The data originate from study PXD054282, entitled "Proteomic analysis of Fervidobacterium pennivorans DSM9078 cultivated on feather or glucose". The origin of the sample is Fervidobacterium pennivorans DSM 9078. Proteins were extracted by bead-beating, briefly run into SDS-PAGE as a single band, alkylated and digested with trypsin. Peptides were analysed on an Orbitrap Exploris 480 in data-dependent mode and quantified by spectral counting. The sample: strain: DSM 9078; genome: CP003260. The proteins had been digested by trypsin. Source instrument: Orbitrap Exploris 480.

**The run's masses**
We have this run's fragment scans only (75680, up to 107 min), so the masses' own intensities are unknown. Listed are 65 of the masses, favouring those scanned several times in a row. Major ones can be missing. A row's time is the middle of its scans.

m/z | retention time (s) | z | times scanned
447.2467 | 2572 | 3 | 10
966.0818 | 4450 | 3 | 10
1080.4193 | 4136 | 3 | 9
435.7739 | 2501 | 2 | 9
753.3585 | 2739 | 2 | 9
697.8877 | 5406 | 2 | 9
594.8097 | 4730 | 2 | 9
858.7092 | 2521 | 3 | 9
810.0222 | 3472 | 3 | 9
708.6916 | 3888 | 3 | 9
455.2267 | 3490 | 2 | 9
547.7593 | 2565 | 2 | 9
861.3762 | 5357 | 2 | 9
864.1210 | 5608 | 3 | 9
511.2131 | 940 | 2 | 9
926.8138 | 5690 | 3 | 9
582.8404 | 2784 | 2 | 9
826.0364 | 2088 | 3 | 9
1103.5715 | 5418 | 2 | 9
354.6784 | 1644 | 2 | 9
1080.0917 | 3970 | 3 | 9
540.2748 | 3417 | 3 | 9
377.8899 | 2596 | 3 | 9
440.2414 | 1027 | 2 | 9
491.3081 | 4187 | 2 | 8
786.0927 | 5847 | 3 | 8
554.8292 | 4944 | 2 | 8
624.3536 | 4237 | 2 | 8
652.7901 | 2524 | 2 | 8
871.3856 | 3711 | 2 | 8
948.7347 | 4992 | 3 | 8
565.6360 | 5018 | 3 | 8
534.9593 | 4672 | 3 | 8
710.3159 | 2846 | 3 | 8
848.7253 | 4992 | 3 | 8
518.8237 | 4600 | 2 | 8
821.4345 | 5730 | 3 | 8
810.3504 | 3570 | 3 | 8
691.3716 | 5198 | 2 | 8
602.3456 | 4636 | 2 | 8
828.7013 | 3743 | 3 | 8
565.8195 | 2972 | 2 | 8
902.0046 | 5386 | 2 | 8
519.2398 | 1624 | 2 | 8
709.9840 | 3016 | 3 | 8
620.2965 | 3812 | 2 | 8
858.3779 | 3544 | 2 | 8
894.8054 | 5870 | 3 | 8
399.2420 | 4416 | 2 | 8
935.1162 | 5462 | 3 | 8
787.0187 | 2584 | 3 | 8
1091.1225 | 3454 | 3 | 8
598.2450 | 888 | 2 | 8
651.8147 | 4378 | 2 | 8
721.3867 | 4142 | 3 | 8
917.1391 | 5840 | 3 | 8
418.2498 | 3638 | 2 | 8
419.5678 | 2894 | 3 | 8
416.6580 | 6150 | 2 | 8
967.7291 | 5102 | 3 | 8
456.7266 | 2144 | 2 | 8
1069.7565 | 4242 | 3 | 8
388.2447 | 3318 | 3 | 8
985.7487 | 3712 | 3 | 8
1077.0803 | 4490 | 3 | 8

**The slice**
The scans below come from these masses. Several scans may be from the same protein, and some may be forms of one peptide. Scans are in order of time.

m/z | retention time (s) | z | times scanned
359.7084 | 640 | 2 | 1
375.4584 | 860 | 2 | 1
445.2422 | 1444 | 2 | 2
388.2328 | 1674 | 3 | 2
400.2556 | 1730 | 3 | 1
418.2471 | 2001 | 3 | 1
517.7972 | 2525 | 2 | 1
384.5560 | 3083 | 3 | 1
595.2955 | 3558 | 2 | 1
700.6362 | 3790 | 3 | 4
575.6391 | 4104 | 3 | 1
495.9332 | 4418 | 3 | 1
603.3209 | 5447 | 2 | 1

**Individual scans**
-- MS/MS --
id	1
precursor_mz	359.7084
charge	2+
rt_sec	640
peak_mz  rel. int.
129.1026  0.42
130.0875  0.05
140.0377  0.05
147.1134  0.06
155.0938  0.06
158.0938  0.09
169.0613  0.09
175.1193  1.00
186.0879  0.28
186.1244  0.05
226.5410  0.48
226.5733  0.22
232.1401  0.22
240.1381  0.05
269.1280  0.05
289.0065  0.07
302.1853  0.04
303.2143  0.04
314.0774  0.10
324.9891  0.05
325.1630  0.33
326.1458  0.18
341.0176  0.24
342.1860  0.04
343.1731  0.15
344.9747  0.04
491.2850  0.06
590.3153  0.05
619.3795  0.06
What it could be:
1. KGISGEK [40%]
Protein: Flagellar motor switch protein FliN (Ferpe_0039, H9U9K8), if the peptide is right
Peak labels:
| m/z | ion |
|---|---|
| 129.10 | y1-H2O |
| 130.09 | y1-NH3 |
| 147.11 | y1 |
| 186.12 | b2 |
| 590.32 | y6 |

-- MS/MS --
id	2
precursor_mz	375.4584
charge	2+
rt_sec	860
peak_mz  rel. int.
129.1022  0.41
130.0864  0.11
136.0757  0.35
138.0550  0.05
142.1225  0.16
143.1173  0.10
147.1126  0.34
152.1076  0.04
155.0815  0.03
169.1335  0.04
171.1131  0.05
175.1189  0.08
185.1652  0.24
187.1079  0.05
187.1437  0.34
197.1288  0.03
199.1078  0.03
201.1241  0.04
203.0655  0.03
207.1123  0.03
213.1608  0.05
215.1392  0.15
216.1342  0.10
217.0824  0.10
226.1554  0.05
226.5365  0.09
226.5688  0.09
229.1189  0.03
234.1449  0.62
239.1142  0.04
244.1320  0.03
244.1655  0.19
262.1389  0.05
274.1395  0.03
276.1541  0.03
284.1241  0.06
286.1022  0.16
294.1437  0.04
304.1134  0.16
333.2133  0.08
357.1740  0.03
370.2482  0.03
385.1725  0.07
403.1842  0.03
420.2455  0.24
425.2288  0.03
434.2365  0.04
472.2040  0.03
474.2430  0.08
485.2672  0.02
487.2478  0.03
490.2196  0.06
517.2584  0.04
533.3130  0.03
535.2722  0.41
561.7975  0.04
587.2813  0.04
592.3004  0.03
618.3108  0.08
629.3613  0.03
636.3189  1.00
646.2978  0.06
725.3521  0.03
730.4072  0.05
What it could be: unassigned

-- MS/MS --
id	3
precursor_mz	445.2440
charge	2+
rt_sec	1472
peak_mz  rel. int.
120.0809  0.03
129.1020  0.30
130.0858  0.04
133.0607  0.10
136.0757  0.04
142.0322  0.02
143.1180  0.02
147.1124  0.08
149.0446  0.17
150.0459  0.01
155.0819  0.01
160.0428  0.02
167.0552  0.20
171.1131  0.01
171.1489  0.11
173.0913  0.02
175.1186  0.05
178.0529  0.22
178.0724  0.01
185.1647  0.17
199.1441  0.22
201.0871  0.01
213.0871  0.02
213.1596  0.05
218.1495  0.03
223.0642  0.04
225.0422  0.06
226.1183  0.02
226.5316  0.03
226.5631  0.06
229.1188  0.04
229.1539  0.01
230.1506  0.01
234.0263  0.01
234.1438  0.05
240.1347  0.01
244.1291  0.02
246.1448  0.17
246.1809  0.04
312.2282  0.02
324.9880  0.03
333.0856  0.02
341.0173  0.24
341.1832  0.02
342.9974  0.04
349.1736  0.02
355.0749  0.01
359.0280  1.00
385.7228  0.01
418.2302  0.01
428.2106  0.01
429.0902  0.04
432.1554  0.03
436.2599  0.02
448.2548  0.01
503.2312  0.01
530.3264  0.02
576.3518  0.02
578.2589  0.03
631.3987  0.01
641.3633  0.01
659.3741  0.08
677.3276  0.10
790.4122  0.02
What it could be:
1. VIVC[Carbamidomethyl]GDVK [90%]
Protein: DUF1858 domain-containing protein (Ferpe_0609, H9UB46)
Peak labels:
| m/z | ion |
|---|---|
| 129.10 | y1-H2O |
| 130.09 | y1-NH3 |
| 147.11 | y1 |
| 185.16 | a2 |
| 213.16 | b2 |
| 229.15 | y2-NH3 |
| 246.18 | y2 |
| 312.23 | b3 |
| 418.23 | y4 |
| 578.26 | y5 |
| 677.33 | y6 |
| 790.41 | y7 |

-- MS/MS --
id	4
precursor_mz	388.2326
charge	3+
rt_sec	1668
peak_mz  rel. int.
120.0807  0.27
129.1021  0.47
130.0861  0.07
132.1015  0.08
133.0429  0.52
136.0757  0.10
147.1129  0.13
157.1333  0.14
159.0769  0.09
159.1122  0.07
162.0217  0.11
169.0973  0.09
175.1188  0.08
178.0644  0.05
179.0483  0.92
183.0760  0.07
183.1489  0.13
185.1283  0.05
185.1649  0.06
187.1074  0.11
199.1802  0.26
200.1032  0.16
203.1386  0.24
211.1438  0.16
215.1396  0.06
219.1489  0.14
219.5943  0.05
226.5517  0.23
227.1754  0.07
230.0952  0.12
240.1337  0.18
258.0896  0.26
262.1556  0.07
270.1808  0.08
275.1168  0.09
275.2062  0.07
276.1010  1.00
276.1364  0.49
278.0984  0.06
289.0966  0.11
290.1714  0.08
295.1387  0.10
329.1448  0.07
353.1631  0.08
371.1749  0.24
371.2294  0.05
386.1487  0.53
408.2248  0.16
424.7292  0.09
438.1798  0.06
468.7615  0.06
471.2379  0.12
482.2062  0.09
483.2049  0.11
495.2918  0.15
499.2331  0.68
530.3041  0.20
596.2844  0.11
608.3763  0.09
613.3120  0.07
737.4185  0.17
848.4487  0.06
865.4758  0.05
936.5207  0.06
What it could be:
1. IIAQEIGYKK [90%]
Protein: Fructose-2,6-bisphosphatase (Ferpe_0167, H9U9X5)
Peak labels:
| m/z | ion |
|---|---|
| 129.10 | y1-H2O |
| 130.09 | y1-NH3 |
| 136.08 | imm Y |
| 147.11 | y1 |
| 199.18 | a2 |
| 227.18 | b2 |
| 275.21 | y2 |
| 424.73 | y7-NH3²⁺ |
| 468.76 | y8²⁺ |
| 495.29 | y4 |
| 608.38 | y5 |
| 737.42 | y6 |
| 848.45 | y7-NH3 |
| 865.48 | y7 |
| 936.52 | y8 |

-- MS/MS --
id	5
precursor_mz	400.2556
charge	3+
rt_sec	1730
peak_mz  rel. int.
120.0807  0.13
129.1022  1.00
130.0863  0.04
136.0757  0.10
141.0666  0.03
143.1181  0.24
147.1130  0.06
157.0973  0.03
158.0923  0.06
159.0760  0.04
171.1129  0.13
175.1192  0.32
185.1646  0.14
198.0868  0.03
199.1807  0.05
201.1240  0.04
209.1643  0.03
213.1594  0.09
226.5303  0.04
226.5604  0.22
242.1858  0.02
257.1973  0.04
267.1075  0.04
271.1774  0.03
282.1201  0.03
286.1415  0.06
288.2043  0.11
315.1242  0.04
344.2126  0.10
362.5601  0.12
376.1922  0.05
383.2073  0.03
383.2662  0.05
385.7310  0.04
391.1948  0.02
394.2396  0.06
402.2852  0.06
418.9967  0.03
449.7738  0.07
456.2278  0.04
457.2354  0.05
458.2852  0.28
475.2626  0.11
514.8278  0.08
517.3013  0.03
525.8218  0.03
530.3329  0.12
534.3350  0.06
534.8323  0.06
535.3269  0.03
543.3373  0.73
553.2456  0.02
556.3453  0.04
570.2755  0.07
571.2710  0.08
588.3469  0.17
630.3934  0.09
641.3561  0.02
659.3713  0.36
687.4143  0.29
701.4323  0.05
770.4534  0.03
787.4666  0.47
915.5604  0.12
What it could be:
1. LGLKKEEILR [99%]
Protein: DUF1858 domain-containing protein (Ferpe_0609, H9UB46)
Peak labels:
| m/z | ion |
|---|---|
| 143.12 | a2 |
| 158.09 | y1-NH3 |
| 171.11 | b2 |
| 175.12 | y1 |
| 242.19 | internal LK |
| 257.20 | internal KK |
| 271.18 | y2-NH3 |
| 288.20 | y2 |
| 362.56 | y9³⁺ |
| 394.24 | y6²⁺ |
| 449.77 | y7-NH3²⁺ |
| 458.29 | y7²⁺ |
| 514.83 | y8²⁺ |
| 530.33 | y4 |
| 534.34 | y9-H2O²⁺ |
| 534.83 | y9-H2O²⁺ M+1 |
| 543.34 | y9²⁺ |
| 641.36 | y5-H2O |
| 659.37 | y5 |
| 787.47 | y6 |
| 915.56 | y7 |

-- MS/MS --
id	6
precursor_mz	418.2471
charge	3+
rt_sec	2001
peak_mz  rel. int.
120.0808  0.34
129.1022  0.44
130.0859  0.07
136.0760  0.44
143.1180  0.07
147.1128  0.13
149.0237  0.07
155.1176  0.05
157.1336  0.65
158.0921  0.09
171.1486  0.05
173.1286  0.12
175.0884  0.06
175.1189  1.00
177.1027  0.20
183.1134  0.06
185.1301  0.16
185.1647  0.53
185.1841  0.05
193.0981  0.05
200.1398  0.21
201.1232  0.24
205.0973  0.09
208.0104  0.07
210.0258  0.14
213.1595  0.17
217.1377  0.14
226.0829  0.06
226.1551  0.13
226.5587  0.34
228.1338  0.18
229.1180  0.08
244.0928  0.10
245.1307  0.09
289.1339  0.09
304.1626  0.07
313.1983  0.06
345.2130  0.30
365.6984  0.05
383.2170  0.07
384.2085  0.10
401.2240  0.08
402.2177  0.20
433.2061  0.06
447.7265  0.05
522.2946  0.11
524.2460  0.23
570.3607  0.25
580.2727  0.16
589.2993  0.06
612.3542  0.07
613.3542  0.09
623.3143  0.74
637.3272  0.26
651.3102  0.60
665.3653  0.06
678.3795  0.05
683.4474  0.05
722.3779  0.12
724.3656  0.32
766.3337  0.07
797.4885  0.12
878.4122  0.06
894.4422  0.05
What it could be:
1. VENLNIPKPTK [90%]
Protein: Phosphoribosylformylglycinamidine synthase subunit PurL (purL, H9UD59)
Peak labels:
| m/z | ion |
|---|---|
| 129.10 | y1-H2O |
| 130.09 | y1-NH3 |
| 147.11 | y1 |
| 201.12 | a2 |
| 229.12 | b2 |
| 345.21 | y3 |
| 570.36 | y5 |
| 665.37 | b6-H2O |
| 683.45 | y6 |
| 797.49 | y7 |

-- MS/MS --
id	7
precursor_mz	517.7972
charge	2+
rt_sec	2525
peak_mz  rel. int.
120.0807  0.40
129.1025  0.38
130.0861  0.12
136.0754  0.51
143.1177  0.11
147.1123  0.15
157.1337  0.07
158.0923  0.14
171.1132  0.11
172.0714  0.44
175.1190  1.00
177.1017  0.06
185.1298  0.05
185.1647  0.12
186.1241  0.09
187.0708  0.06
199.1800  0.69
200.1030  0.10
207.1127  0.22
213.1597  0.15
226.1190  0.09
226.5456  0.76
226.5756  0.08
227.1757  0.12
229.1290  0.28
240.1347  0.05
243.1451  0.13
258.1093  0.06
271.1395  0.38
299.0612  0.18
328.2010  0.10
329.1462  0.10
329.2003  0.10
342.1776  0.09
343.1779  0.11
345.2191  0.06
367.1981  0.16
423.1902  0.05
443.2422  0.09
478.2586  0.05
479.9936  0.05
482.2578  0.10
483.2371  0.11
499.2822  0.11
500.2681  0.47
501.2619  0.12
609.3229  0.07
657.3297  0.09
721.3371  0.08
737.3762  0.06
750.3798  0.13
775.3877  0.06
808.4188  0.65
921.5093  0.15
Relative to scan 4, the neutral mass is about 128.10 Da lighter. Recurring here: that scan's b2 and y1. Moved by the same mass: that scan's y4 to 367.20 (y3 here), y6 to 609.32 (y5 here), y7 to 737.38 (y6 here), y8 to 808.42 (y7 here).
What it could be:
1. IIAQEIGYK [99%]
Protein: Fructose-2,6-bisphosphatase (Ferpe_0167, H9U9X5)
Peak labels:
| m/z | ion |
|---|---|
| 129.10 | y1-H2O |
| 130.09 | y1-NH3 |
| 136.08 | imm Y |
| 147.11 | y1 |
| 199.18 | a2 |
| 227.18 | b2 |
| 329.15 | internal AQE |
| 367.20 | y3 |
| 609.32 | y5 |
| 737.38 | y6 |
| 808.42 | y7 |
| 921.51 | y8 |

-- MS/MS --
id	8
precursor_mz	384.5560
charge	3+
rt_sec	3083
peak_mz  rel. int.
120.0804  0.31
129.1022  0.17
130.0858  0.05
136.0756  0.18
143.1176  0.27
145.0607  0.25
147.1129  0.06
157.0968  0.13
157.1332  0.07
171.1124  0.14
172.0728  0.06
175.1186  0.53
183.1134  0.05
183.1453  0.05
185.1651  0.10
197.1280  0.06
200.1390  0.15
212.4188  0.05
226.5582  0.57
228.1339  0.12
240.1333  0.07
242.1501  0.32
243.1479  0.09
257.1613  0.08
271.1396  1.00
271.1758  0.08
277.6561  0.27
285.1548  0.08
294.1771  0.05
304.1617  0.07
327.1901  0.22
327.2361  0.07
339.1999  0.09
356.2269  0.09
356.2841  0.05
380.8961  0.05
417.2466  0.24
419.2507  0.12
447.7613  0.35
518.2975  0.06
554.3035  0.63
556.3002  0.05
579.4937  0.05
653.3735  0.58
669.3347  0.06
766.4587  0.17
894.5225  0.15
What it could be:
1. SGLGAIVHLER [99%]
Protein: Phosphoribosylformylglycinamidine synthase subunit PurL (purL, H9UD59)
Peak labels:
| m/z | ion |
|---|---|
| 143.12 | internal GL-CO |
| 145.06 | b2 |
| 171.11 | internal GL |
| 175.12 | y1 |
| 228.13 | internal GLG |
| 240.13 | b3-H2O |
| 242.15 | internal LGA |
| 277.66 | y4²⁺ |
| 304.16 | y2 |
| 327.19 | y5²⁺ |
| 417.25 | y3 |
| 419.25 | y7²⁺ |
| 447.76 | y8²⁺ |
| 554.30 | y4 |
| 653.37 | y5 |
| 766.46 | y6 |
| 894.52 | y8 |

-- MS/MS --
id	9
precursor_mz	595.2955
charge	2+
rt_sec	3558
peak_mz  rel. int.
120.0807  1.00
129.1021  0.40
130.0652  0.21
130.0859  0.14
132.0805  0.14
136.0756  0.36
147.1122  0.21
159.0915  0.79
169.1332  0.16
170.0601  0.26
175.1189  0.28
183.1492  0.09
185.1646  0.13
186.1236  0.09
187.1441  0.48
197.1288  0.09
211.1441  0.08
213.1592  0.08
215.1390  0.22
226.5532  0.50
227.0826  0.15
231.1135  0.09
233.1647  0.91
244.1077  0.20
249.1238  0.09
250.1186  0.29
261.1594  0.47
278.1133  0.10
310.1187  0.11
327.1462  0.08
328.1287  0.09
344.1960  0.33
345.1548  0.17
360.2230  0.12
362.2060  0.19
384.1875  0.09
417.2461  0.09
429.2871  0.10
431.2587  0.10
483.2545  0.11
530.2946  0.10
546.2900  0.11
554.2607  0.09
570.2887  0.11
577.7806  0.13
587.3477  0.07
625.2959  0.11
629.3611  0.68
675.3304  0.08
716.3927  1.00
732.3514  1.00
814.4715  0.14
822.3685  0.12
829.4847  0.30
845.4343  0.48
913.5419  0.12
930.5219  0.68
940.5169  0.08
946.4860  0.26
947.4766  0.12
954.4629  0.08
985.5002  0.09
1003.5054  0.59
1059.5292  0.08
What it could be:
1. WGTIGEELER [99%]
Protein: DUF1858 domain-containing protein (Ferpe_0609, H9UB46)
Peak labels:
| m/z | ion |
|---|---|
| 159.09 | imm W |
| 175.12 | y1 |
| 244.11 | b2 |
| 327.15 | b3-H2O |
| 345.15 | b3 |
| 417.25 | y3 |
| 546.29 | y4 |
| 675.33 | y5 |
| 732.35 | y6 |
| 845.43 | y7 |
| 946.49 | y8 |
| 985.50 | y9-H2O |
| 1003.51 | y9 |
Probably co-isolated: LFTISPTANVK, 2+, precursor 595.84. Ions: y1 147.11, b2 261.16, y3 360.22, b3 362.21, y4 431.26, y6 629.36, y7 716.39, y9 930.52

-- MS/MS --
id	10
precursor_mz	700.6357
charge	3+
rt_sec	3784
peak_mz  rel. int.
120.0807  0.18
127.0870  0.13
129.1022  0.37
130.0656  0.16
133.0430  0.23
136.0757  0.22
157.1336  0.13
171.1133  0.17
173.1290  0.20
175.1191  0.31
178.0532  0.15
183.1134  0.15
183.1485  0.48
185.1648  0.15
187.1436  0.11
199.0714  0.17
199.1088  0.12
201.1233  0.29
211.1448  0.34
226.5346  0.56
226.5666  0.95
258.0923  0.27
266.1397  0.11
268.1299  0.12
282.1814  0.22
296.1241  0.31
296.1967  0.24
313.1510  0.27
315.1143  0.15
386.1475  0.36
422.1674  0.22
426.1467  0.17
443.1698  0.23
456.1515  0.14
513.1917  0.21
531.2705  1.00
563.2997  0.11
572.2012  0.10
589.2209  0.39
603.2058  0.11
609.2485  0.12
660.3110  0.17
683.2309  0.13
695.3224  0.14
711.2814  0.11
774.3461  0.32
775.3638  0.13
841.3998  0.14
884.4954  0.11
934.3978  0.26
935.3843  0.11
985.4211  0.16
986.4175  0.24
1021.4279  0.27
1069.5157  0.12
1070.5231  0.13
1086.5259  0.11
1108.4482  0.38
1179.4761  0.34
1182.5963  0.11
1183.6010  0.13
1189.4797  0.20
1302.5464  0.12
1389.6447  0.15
What it could be: no peptide assigned

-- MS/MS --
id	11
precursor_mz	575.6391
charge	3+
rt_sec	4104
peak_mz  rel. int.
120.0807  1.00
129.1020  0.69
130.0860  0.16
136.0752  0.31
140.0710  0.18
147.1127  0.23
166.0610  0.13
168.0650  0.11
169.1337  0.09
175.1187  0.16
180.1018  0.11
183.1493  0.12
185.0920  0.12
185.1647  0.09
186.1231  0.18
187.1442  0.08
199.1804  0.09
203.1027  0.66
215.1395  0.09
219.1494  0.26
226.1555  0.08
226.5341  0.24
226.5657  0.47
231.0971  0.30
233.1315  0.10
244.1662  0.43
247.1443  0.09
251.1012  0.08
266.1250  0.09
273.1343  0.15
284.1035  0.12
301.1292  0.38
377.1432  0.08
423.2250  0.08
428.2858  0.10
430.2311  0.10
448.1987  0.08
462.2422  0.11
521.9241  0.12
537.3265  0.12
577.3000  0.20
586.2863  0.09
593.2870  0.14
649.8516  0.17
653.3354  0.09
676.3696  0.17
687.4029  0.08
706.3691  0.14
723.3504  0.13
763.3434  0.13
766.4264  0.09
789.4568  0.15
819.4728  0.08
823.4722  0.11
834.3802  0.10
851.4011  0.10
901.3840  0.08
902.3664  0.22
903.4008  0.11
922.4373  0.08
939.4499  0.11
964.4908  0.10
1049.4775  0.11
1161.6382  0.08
What it could be:
1. TEPVHQMIIVFGEPK [99%]
Protein: Phosphoribosylformylglycinamidine synthase subunit PurL (purL, H9UD59)
Peak labels:
| m/z | ion |
|---|---|
| 120.08 | imm F |
| 129.10 | y1-H2O |
| 130.09 | y1-NH3 |
| 147.11 | y1 |
| 203.10 | a2 |
| 226.16 | y2-H2O |
| 231.10 | b2 |
| 244.17 | y2 |
| 430.23 | y4 |
| 577.30 | y5 |
| 593.29 | internal PVHQM |
| 649.85 | y11²⁺ |
| 676.37 | y6 |
| 706.37 | internal PVHQMI |
| 789.46 | y7 |
| 1161.64 | y10 |
Probably co-isolated: YHFSEVLQHYFEK, 3+, precursor 576.28. Ions: b2 301.13, y3 423.23, b3 448.20, y4 586.29, y5 723.35, b6 763.34, y7 964.49

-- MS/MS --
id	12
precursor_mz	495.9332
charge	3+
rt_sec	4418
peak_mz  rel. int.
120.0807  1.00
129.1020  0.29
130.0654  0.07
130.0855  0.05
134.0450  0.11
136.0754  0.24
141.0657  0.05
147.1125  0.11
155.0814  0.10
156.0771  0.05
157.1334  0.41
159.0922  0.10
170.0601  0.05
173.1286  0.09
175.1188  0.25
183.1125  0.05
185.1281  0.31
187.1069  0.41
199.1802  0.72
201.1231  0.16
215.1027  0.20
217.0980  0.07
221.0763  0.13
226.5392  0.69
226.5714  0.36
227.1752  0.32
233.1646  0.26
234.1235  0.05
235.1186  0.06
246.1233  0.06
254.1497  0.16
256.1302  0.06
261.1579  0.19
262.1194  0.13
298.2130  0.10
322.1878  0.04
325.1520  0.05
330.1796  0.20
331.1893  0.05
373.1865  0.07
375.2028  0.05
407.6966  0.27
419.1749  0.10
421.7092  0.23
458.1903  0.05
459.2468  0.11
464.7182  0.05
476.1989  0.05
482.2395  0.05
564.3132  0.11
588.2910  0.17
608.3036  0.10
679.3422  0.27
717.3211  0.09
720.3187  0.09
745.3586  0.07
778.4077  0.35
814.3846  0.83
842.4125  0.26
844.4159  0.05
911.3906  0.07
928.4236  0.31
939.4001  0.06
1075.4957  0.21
What it could be:
1. ILALFNPEEHFR [99%]
Protein: Bacterial cell division membrane protein (Ferpe_1291, H9UCX8)
Peak labels:
| m/z | ion |
|---|---|
| 120.08 | imm F |
| 175.12 | y1 |
| 199.18 | a2 |
| 227.18 | b2 |
| 298.21 | b3 |
| 322.19 | y2 |
| 375.20 | internal LFN |
| 407.70 | y6²⁺ |
| 459.25 | y3 |
| 464.72 | y7²⁺ |
| 588.29 | y4 |
| 814.38 | y6 |
| 928.42 | y7 |
| 1075.50 | y8 |

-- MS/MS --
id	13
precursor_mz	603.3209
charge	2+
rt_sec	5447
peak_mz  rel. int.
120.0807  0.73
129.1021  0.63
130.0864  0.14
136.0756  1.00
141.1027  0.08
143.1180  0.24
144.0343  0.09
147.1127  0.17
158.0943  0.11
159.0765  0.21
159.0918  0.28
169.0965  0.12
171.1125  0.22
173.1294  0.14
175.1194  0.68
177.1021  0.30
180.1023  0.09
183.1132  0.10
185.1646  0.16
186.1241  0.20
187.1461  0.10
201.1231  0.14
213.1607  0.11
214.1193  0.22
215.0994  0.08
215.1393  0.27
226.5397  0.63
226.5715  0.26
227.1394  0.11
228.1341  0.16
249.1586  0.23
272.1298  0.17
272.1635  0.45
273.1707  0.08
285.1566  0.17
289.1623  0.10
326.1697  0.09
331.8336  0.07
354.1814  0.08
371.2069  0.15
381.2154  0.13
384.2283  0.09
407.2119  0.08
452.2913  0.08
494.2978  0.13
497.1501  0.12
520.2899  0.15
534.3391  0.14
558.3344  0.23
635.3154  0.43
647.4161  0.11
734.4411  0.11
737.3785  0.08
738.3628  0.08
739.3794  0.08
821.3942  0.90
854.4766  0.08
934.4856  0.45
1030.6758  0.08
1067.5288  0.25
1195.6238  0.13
What it could be:
1. TGLLWDITMR [99%]
Protein: Glycoamylase-like domain-containing protein (Ferpe_0806, H9UBM9)
Peak labels:
| m/z | ion |
|---|---|
| 158.09 | y1-NH3 |
| 159.08 | b2 |
| 159.09 | imm W |
| 175.12 | y1 |
| 272.16 | b3 |
| 407.21 | y3 |
| 520.29 | y4 |
| 635.32 | y5 |
| 821.39 | y6 |
| 934.49 | y7 |
Probably co-isolated: LGINVIKSELEDLSFK, 3+, precursor 602.34. Ions: y1 147.11, b2 171.11, y3 381.22, y4 494.30, y6 738.36, y9 1067.53, y10 1195.62

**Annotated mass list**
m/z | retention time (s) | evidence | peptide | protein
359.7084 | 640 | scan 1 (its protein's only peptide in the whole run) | KGISGEK (only a guess) | Flagellar motor switch protein FliN (H9U9K8), if the peptide is right (rests on one peptide)
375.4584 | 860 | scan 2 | unknown | -
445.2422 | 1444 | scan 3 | VIVC[Carbamidomethyl]GDVK | DUF1858 domain-containing protein (H9UB46)
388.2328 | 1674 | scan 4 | IIAQEIGYKK | Fructose-2,6-bisphosphatase (H9U9X5)
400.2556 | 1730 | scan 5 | LGLKKEEILR | DUF1858 domain-containing protein (H9UB46)
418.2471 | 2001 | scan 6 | VENLNIPKPTK | purL
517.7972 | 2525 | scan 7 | IIAQEIGYK | Fructose-2,6-bisphosphatase (H9U9X5)
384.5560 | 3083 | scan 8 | SGLGAIVHLER | purL
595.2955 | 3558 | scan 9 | WGTIGEELER | DUF1858 domain-containing protein (H9UB46)
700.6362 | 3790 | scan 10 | unknown | -
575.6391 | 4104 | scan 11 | TEPVHQMIIVFGEPK | purL
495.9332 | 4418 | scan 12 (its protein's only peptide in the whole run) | ILALFNPEEHFR | Bacterial cell division membrane protein (H9UCX8) (rests on one peptide)
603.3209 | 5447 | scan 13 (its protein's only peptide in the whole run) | TGLLWDITMR | Glycoamylase-like domain-containing protein (H9UBM9) (rests on one peptide)

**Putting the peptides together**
- Scans 3, 5 and 9: 3 peptides of DUF1858 domain-containing protein (Ferpe_0609, H9UB46). These scans cover residues 39-66 of its 86 residues.
- Scans 4 and 7: 2 peptides of Fructose-2,6-bisphosphatase (Ferpe_0167, H9U9X5). These scans cover residues 65-74 of its 208 residues.
- Scans 6, 8 and 11: 3 peptides of Phosphoribosylformylglycinamidine synthase subunit PurL (purL, H9UD59). These scans cover residues 251-261, 500-510 and 573-587 of its 599 residues.